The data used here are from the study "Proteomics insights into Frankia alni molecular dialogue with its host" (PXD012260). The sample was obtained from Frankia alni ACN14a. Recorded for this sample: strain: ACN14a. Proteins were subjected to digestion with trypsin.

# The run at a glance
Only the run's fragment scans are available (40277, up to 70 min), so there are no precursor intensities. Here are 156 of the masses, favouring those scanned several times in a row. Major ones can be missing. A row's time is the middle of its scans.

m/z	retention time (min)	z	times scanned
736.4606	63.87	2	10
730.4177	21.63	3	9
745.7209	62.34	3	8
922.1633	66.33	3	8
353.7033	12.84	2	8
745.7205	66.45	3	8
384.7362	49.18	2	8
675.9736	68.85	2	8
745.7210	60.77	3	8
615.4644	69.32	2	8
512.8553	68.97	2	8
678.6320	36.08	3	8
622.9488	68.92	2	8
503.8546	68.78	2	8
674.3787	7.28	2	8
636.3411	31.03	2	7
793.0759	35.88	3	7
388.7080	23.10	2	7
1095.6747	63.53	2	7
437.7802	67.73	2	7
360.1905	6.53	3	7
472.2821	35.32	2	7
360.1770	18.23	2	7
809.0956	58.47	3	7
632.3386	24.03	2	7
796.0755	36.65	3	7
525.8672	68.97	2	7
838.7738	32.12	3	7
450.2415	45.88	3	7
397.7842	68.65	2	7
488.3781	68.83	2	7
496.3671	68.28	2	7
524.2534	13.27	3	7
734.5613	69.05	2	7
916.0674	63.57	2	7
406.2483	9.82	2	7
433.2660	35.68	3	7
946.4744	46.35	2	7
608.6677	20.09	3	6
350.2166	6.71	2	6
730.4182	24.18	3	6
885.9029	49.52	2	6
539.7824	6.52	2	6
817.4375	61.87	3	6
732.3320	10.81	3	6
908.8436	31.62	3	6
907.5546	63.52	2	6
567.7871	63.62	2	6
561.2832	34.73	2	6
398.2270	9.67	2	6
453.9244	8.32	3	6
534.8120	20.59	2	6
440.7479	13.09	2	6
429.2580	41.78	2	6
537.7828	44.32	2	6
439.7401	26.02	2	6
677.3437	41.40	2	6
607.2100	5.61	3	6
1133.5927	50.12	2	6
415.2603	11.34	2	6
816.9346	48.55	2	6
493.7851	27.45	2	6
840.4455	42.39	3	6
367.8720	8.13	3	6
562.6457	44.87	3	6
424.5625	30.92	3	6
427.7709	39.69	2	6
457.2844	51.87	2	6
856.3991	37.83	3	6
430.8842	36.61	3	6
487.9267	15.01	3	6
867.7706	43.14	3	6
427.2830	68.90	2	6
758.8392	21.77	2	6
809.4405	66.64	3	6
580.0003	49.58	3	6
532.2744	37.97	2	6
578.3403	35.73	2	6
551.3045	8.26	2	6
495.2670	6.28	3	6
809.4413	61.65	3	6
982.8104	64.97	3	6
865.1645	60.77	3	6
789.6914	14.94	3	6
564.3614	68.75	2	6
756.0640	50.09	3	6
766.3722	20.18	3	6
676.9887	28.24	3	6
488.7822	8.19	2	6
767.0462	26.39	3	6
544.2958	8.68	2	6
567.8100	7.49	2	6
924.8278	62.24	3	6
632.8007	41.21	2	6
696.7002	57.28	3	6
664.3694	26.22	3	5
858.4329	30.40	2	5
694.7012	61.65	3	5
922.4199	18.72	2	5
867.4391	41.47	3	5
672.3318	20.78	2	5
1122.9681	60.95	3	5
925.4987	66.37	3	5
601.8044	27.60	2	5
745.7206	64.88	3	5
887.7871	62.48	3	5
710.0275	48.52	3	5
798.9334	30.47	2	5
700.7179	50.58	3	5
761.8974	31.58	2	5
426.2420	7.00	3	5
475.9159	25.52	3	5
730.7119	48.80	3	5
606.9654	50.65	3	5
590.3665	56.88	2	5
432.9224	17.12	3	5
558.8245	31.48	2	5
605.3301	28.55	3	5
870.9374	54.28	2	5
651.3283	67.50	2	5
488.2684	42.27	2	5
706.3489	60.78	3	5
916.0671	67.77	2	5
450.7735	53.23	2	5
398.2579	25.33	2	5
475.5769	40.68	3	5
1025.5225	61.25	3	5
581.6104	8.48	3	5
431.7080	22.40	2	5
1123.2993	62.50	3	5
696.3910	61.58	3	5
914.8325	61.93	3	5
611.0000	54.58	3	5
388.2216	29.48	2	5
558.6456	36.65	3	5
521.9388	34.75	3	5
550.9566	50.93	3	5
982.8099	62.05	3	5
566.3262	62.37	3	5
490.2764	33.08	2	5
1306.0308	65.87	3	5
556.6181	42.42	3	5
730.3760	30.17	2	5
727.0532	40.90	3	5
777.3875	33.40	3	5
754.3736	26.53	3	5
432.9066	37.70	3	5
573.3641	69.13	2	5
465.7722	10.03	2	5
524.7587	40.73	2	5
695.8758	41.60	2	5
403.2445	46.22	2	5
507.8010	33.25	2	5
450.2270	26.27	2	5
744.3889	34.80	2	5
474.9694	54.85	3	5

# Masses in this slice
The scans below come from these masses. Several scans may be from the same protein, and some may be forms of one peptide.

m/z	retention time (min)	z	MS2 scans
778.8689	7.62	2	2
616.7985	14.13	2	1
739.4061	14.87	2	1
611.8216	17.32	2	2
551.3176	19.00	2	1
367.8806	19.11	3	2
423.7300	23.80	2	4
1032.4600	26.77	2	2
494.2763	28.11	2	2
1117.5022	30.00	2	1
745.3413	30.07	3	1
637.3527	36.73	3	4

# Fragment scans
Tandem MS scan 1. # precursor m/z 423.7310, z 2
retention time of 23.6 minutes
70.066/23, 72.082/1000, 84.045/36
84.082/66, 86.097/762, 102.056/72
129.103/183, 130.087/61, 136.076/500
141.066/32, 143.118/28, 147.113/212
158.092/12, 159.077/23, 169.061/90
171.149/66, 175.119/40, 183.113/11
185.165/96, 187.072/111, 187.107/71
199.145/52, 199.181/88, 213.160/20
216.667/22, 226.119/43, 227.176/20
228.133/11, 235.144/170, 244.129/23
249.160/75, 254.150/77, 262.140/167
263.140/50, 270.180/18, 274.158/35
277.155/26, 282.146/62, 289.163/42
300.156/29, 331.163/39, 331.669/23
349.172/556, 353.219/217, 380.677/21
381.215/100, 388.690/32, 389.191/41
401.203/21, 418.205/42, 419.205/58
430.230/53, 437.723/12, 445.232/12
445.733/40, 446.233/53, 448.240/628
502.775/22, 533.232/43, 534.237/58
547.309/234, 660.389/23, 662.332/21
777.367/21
Marked peaks: 147.113 y1 +K, 262.140 y2 +D, 349.172 y3 +S, 448.240 y4 +V, 547.309 y5 +V, 274.158 y5^2, 660.389 y6 +L, 187.072 b2 +EG, 300.156 b3 +L, 129.103 y1-18, 130.087 y1-17, 244.129 y2-18, 331.163 y3-18, 430.230 y4-18, 169.061 b2-18, 282.146 b3-18, 381.215 b4-18, 102.056 a1, 159.077 a2, 171.149 internal VV-28, 185.165 internal LV-28, 187.107 internal VS, 199.145 internal VV, 213.160 internal LV, 270.180 internal GLV, 401.203 internal VVSD, 72.082 V immonium, 84.045 E-18 immonium, 84.082 K-17 immonium, 86.097 L/I immonium
Suggested sequence: EGLVVSDK 99%
Protein: Small ribosomal subunit protein uS17 (rpsQ, Q0RRR2)

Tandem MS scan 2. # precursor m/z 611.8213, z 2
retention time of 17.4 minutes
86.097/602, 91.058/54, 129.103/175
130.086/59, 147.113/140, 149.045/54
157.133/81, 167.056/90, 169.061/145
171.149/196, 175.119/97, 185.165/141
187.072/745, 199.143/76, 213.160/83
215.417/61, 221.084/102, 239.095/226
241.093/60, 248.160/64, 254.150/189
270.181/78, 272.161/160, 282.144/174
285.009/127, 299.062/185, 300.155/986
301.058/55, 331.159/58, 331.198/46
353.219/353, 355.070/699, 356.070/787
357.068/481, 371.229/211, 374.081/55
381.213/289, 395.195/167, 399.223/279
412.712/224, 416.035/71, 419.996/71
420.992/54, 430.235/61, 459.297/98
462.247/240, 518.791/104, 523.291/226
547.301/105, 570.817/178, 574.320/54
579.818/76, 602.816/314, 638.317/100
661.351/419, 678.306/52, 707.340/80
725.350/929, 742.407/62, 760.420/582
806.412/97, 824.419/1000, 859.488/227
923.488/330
Compared with scan 1, this peptide measures about 376.18 Da heavier. Recurring here: scan 1's b2, b3 and y1. Shifted by that mass, divided by the ion's charge: scan 1's y2 to 638.317 (y5 here), y3 to 725.350 (y6 here), y4 to 824.419 (y7 here), y5 to 923.488 (y8 here), y5^2 to 462.247 (y8^2 here).
Marked peaks: 147.113 y1 +K, 248.160 y2 +T, 395.195 y3 +M[Oxidation], 523.291 y4 +K, 638.317 y5 +D, 725.350 y6 +S, 824.419 y7 +V, 412.712 y7^2, 923.488 y8 +V, 462.247 y8^2, 518.791 y9^2 +L, 547.301 y10^2 +G, 187.072 b2 +EG, 300.155 b3 +L, 399.223 b4 +V, 129.103 y1-18, 130.086 y1-17, 331.198 y3-64, 574.320 y5-64, 661.351 y6-64, 707.340 y6-18, 760.420 y7-64, 806.412 y7-18, 859.488 y8-64, 169.061 b2-18, 282.144 b3-18, 381.213 b4-18, 272.161 a3, 371.229 a4, 579.818 p-64^2, 602.816 p-18^2, 171.149 internal VV-28, 185.165 internal LV-28, 199.143 internal VV, 213.160 internal LV, 270.181 internal GLV, 331.159 internal SDK, 86.097 L/I immonium
Suggested sequence: EGLVVSDKM[Oxidation]TK 99%
Protein: Small ribosomal subunit protein uS17 (rpsQ, Q0RRR2)

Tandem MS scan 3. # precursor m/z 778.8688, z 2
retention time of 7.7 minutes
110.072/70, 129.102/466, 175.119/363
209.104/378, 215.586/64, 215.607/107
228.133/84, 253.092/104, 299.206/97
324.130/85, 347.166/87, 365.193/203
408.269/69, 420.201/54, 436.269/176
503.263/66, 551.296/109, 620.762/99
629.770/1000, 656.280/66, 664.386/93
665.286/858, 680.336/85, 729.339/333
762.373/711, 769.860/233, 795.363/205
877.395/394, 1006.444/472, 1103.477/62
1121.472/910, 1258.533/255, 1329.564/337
Marked peaks: 175.119 y1 +R, 347.166 y3 +GD, 503.263 y5 +GV, 762.373 y8 +GTT, 877.395 y9 +N[Deamidated], 1006.444 y10 +E, 1121.472 y11 +D, 1258.533 y12 +H, 629.770 y12^2, 1329.564 y13 +A, 665.286 y13^2, 729.339 y14^2 +K, 299.206 b3 +VKA, 436.269 b4 +H, 551.296 b5 +D, 680.336 b6 +E, 795.363 b7 +N[Deamidated], 1103.477 y11-18, 620.762 y12-18^2, 656.280 y13-18^2, 408.269 a4, 769.860 p-18^2, 209.104 internal AH, 253.092 internal HD, 324.130 internal AHD, 110.072 H immonium
Suggested sequence: VKAHDEN[Deamidated]GTTGVGDR 99%
Protein: Small ribosomal subunit protein uS17 (rpsQ, Q0RRR2)

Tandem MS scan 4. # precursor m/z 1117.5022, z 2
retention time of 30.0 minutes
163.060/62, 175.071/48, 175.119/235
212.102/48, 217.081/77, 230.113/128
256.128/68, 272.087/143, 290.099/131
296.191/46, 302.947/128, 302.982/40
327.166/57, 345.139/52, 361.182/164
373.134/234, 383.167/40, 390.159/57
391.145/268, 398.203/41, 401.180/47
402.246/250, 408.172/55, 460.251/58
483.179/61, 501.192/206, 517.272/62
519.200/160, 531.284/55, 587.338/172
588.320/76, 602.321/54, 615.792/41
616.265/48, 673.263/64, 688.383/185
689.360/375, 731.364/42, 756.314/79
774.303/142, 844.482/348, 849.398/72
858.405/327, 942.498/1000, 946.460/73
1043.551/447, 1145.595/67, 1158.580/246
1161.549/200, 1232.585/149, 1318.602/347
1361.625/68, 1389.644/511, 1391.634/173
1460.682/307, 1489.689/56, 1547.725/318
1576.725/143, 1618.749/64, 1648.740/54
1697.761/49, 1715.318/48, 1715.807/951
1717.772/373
Marked peaks: 175.119 y1 +R, 361.182 y3 +AD, 460.251 y4 +V, 531.284 y5 +A, 602.321 y6 +A, 731.364 y7 +E, 946.460 y9 +NT, 1161.549 y11 +SQ, 1232.585 y12 +A, 1361.625 y13 +E, 1489.689 y14 +Q, 1576.725 y15 +S
Suggested sequence: AVADETASQEASQNTEAAVADR 90%
Protein: Small ribosomal subunit protein uS17 (rpsQ, Q0RRR2)

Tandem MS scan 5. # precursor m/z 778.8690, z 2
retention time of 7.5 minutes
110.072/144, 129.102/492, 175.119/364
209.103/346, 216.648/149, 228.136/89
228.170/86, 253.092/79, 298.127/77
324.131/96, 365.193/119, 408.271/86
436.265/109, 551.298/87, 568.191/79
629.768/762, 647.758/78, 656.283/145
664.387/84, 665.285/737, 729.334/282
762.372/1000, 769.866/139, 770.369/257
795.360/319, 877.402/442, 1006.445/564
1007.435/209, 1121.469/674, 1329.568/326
The same precursor as scan 3 and at about the same time. Shared peaks include that scan's y8, y9, y10, y11, y12^2, y13, y13^2 and y14^2.
Marked peaks: 175.119 y1 +R, 762.372 y8, 877.402 y9 +N[Deamidated], 1006.445 y10 +E, 1121.469 y11 +D, 629.768 y12^2 +H, 1329.568 y13 +A, 665.285 y13^2, 729.334 y14^2 +K, 228.170 b2 +VK, 436.265 b4 +AH, 551.298 b5 +D, 795.360 b7 +EN[Deamidated], 656.283 y13-18^2, 408.271 a4, 769.866 p-18^2, 209.103 internal AH, 253.092 internal HD, 324.131 internal AHD, 110.072 H immonium, 770.369 p-18^2+i
Suggested sequence: VKAHDEN[Deamidated]GTTGVGDR 99%
Protein: Small ribosomal subunit protein uS17 (rpsQ, Q0RRR2)

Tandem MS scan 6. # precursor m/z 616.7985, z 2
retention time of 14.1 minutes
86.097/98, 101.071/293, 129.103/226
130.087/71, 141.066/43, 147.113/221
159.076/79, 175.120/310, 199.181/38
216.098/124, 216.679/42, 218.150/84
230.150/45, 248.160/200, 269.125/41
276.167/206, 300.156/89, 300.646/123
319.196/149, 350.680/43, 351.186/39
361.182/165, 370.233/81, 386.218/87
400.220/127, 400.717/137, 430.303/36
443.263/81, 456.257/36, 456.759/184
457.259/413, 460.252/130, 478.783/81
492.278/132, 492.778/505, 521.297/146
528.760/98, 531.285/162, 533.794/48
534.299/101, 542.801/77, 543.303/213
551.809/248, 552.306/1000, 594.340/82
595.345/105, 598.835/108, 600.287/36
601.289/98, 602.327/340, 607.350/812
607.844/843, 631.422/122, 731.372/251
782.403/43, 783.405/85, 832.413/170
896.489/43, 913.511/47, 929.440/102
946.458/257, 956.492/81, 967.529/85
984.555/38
Relative to scan 4, the neutral mass is about 1001.41 Da lighter. Recurring here: that scan's y1, y3, y4, y5, y6, y7 and y9.
Marked peaks: 175.120 y1 +R, 361.182 y3 +AD, 460.252 y4 +V, 531.285 y5 +A, 602.327 y6 +A, 731.372 y7 +E, 832.413 y8 +T, 946.458 y9 +N, 159.076 b2 +AS, 929.440 y9-17, 528.760 y10-18^2, 141.066 b2-18, 269.125 b3-18, 101.071 Q immonium
Suggested sequence: ASQNTEAAVADR 99%
Protein: Small ribosomal subunit protein uS17 (rpsQ, Q0RRR2)

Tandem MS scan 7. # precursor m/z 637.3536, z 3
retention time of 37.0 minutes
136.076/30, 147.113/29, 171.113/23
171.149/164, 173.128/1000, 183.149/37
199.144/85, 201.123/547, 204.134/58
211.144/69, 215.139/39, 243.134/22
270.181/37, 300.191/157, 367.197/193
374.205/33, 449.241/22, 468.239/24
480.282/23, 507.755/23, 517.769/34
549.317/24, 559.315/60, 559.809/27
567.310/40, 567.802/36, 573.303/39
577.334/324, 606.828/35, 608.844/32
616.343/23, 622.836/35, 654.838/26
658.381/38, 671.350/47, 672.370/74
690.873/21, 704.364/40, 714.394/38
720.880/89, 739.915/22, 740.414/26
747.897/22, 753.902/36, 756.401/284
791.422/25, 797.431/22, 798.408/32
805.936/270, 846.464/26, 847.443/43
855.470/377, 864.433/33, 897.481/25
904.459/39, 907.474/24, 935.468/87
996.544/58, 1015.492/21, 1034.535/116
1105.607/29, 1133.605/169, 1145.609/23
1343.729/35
Marked peaks: 147.113 y1 +K, 204.134 y2 +G, 367.197 y3 +Y, 480.282 y4 +L, 577.334 y5 +P, 714.394 y6 +H, 549.317 y9^2 +RVQ, 606.828 y10^2 +D, 671.350 y11^2 +E, 720.880 y12^2 +V, 756.401 y13^2 +A, 805.936 y14^2 +V, 855.470 y15^2 +V, 201.123 b2 +TV, 300.191 b3 +V, 846.464 y15-18^2, 173.128 a2, 171.113 internal VA, 171.149 internal VV-28, 183.149 internal PL-28, 199.144 internal VV, 211.144 internal PL, 270.181 internal VVA, 374.205 internal PLY, 136.076 Y immonium
Suggested sequence: TVVVAVEDRVQHPLYGK 99%
Protein: Small ribosomal subunit protein uS17 (rpsQ, Q0RRR2)

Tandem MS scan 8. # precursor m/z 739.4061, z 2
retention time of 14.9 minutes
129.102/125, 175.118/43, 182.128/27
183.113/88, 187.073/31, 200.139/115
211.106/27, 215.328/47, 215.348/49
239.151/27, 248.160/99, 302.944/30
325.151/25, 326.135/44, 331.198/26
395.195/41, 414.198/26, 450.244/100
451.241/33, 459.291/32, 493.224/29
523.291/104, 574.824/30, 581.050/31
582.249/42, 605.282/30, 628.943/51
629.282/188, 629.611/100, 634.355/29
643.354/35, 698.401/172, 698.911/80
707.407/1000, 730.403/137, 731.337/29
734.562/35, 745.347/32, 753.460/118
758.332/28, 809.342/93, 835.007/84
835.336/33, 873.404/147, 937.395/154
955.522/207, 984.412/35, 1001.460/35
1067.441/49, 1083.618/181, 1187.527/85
Relative to scan 2, this peptide measures about 255.17 Da heavier. Recurring here: that scan's y2, y3 and y4.
Marked peaks: 248.160 y2 +TK, 395.195 y3 +M[Oxidation], 523.291 y4 +K, 753.460 b7, 955.522 b9 +SD, 1083.618 b10 +K, 129.102 y1-18, 331.198 y3-64, 459.291 y4-64, 239.151 b2-17, 707.407 p-64^2, 730.403 p-18^2
Suggested sequence: VREGLVVSDKM[Oxidation]TK 80%
Protein: Small ribosomal subunit protein uS17 (rpsQ, Q0RRR2), if the peptide is right

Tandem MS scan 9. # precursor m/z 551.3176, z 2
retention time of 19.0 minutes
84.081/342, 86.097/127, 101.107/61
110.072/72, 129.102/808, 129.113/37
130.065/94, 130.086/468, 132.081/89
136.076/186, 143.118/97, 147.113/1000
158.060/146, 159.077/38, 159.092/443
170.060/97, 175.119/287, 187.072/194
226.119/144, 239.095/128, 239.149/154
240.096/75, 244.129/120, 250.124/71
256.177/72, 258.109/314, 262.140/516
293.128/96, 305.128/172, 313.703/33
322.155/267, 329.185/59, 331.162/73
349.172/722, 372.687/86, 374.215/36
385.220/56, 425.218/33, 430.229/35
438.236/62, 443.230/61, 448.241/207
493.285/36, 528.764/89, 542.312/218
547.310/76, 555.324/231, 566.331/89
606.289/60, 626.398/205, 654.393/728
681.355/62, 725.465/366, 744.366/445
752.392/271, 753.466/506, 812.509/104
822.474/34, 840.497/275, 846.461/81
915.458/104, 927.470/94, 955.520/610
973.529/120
Compared with scan 1, this peptide measures about 255.17 Da heavier. The peaks in common include that scan's y1, y2, y3, y4 and y5. Shifted by that mass: that scan's b3 to 555.324 (b5 here).
Marked peaks: 147.113 y1 +K, 262.140 y2 +D, 349.172 y3 +S, 448.241 y4 +V, 547.310 y5 +V, 846.461 y8 +EGL, 256.177 b2 +VR, 385.220 b3 +E, 555.324 b5 +GL, 654.393 b6 +V, 753.466 b7 +V, 840.497 b8 +S, 955.520 b9 +D, 129.102 y1-18, 130.086 y1-17, 244.129 y2-18, 331.162 y3-18, 430.229 y4-18, 239.149 b2-17, 425.218 b4-17, 626.398 a6, 725.465 a7, 542.312 p-18^2, 159.077 internal EG-28, 187.072 internal EG, 84.081 K-17 immonium, 86.097 L/I immonium, 101.107 K immonium, 129.113 R immonium
Suggested sequence: VREGLVVSDK 99%
Protein: Small ribosomal subunit protein uS17 (rpsQ, Q0RRR2)
Apparently also in the isolation window: WYADKQYK, 2+, precursor 551.27. Ions: 438.236 y3, 566.331 y4, 681.355 y5, 752.392 y6, 915.458 y7

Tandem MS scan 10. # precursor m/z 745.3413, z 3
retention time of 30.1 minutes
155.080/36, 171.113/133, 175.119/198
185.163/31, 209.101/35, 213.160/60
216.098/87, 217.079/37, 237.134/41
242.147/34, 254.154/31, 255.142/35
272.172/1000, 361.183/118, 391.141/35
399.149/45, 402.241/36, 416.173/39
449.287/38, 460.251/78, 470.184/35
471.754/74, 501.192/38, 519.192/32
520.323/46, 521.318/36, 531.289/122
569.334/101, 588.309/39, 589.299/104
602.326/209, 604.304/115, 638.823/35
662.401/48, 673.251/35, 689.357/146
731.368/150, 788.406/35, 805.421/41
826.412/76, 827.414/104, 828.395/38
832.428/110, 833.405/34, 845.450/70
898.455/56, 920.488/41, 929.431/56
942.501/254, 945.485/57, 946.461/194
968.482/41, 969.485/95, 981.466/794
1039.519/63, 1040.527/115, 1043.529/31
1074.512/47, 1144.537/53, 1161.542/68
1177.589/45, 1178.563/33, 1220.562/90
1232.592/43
The same neutral mass as scan 4, at another charge and at about the same time. The peaks in common include scan 4's y3, y4, y5, y6, y7, y9, y11 and y12.
Marked peaks: 175.119 y1 +R, 361.183 y3 +AD, 460.251 y4 +V, 531.289 y5 +A, 602.326 y6 +A, 731.368 y7 +E, 946.461 y9 +NT, 1074.512 y10 +Q, 1161.542 y11 +S, 1232.592 y12 +A, 171.113 b2 +AV, 242.147 b3 +A, 929.431 y9-17
Suggested sequence: AVADETASQEASQNTEAAVADR 99%
Protein: Small ribosomal subunit protein uS17 (rpsQ, Q0RRR2)

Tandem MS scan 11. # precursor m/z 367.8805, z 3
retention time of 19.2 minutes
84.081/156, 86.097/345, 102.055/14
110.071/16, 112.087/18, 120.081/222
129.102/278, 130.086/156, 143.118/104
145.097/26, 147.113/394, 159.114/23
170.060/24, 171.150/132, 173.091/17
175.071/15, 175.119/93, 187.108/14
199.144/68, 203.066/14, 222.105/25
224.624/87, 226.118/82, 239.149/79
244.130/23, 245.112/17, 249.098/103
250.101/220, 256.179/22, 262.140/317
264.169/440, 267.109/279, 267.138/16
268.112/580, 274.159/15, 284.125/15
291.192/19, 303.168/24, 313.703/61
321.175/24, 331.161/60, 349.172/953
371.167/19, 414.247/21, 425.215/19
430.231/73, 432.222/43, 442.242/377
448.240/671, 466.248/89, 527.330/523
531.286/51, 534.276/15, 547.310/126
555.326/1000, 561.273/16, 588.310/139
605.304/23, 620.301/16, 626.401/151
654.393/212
Same neutral mass as scan 9, in a different charge state and at about the same time. Recurring here: scan 9's b2, b5, b6, y1, y2, y3, y4 and y5.
Marked peaks: 147.113 y1 +K, 262.140 y2 +D, 349.172 y3 +S, 448.240 y4 +V, 224.624 y4^2, 547.310 y5 +V, 274.159 y5^2, 256.179 b2 +VR, 442.242 b4 +EG, 555.326 b5 +L, 654.393 b6 +V, 129.102 y1-18, 130.086 y1-17, 244.130 y2-18, 245.112 y2-17, 331.161 y3-18, 430.231 y4-18, 239.149 b2-17, 120.081 b2-17^2, 425.215 b4-17, 414.247 a4, 527.330 a5, 626.401 a6, 159.114 internal VS-28, 171.150 internal VV-28, 175.071 internal SD-28, 187.108 internal VS, 199.144 internal VV, 203.066 internal SD, 84.081 K-17 immonium, 86.097 L/I immonium, 102.055 E immonium, 112.087 R-17 immonium
Suggested sequence: VREGLVVSDK 99%
Protein: Small ribosomal subunit protein uS17 (rpsQ, Q0RRR2)

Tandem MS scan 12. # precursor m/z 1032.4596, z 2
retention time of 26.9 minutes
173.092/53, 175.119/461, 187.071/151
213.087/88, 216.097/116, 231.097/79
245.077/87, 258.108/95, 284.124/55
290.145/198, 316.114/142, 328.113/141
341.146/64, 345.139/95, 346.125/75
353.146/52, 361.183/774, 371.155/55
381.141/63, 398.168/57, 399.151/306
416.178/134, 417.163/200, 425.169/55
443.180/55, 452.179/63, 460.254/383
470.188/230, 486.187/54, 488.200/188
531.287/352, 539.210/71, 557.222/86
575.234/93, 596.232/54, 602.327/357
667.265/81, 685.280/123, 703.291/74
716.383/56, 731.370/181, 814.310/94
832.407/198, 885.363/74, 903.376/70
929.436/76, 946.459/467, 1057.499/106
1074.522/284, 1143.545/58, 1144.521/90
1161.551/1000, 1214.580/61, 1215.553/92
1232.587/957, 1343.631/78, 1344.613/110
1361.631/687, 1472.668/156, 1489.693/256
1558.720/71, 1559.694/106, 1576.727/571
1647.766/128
Against scan 4, this peptide measures about 170.09 Da lighter. The peaks in common include scan 4's y6, y7, y9, y11, y12, y13, y14 and y15.
Marked peaks: 175.119 y1 +R, 290.145 y2 +D, 361.183 y3 +A, 460.254 y4 +V, 531.287 y5 +A, 602.327 y6 +A, 731.370 y7 +E, 832.407 y8 +T, 946.459 y9 +N, 1074.522 y10 +Q, 1161.551 y11 +S, 1232.587 y12 +A, 1361.631 y13 +E, 1489.693 y14 +Q, 1576.727 y15 +S, 1647.766 y16 +A, 187.071 b2 +AD, 316.114 b3 +E, 417.163 b4 +T, 488.200 b5 +A, 575.234 b6 +S, 703.291 b7 +Q, 903.376 b9 +EA, 929.436 y9-17, 1057.499 y10-17, 1143.545 y11-18, 1144.521 y11-17, 1214.580 y12-18, 1215.553 y12-17, 1343.631 y13-18, 1344.613 y13-17, 1472.668 y14-17, 1558.720 y15-18, 1559.694 y15-17, 399.151 b4-18, 470.188 b5-18, 557.222 b6-18, 685.280 b7-18, 885.363 b9-18, 173.092 internal TA, 213.087 internal ET-18, 216.097 internal SQ, 231.097 internal ET, 245.077 internal DE, 258.108 internal QE, 328.113 internal DET-18, 345.139 internal SQE, 346.125 internal DET, 416.178 internal ASQE
Suggested sequence: ADETASQEASQNTEAAVADR 99%
Protein: Small ribosomal subunit protein uS17 (rpsQ, Q0RRR2)

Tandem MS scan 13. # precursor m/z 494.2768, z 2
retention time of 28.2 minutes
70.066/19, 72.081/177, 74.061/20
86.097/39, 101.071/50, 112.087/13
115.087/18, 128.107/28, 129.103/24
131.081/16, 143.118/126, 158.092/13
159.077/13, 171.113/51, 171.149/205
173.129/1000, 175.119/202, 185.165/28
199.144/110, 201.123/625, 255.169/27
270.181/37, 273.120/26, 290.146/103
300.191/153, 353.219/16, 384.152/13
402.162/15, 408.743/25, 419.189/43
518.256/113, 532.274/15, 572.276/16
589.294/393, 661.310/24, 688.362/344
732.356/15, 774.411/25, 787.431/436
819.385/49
Marked peaks: 175.119 y1 +R, 290.146 y2 +D, 419.189 y3 +E, 518.256 y4 +V, 589.294 y5 +A, 688.362 y6 +V, 787.431 y7 +V, 201.123 b2 +TV, 300.191 b3 +V, 158.092 y1-17, 273.120 y2-17, 402.162 y3-17, 74.061 a1, 173.129 a2, 171.149 internal VV-28, 199.144 internal VV, 270.181 internal VVA, 72.081 V immonium, 112.087 R-17 immonium
Suggested sequence: TVVVAVEDR 99%
Protein: Small ribosomal subunit protein uS17 (rpsQ, Q0RRR2)
Apparently also in the isolation window: GISAEELDR, 2+, precursor 495.25. Ions: 171.113 b2, 532.274 y4, 661.310 y5, 732.356 y6, 819.385 y7

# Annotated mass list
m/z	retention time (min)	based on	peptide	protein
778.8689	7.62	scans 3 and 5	VKAHDEN[Deamidated]GTTGVGDR	rpsQ
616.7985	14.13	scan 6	ASQNTEAAVADR	rpsQ
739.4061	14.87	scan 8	VREGLVVSDKM[Oxidation]TK (uncertain)	rpsQ, if the peptide is right
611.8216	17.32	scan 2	EGLVVSDKM[Oxidation]TK	rpsQ
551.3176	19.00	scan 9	VREGLVVSDK	rpsQ
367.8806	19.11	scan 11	VREGLVVSDK	rpsQ
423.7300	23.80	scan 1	EGLVVSDK	rpsQ
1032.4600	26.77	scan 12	ADETASQEASQNTEAAVADR	rpsQ
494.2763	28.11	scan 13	TVVVAVEDR	rpsQ
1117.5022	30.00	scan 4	AVADETASQEASQNTEAAVADR	rpsQ
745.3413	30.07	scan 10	AVADETASQEASQNTEAAVADR	rpsQ
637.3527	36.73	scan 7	TVVVAVEDRVQHPLYGK	rpsQ

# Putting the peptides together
- Scans 1, 2, 3, 4, 5, 6, 7, 9, 10, 11, 12 and 13: 9 peptides of Small ribosomal subunit protein uS17 (rpsQ, Q0RRR2). These scans cover residues 3-24, 29-58 and 66-80 of its 105 residues. Scan 8 may belong here too.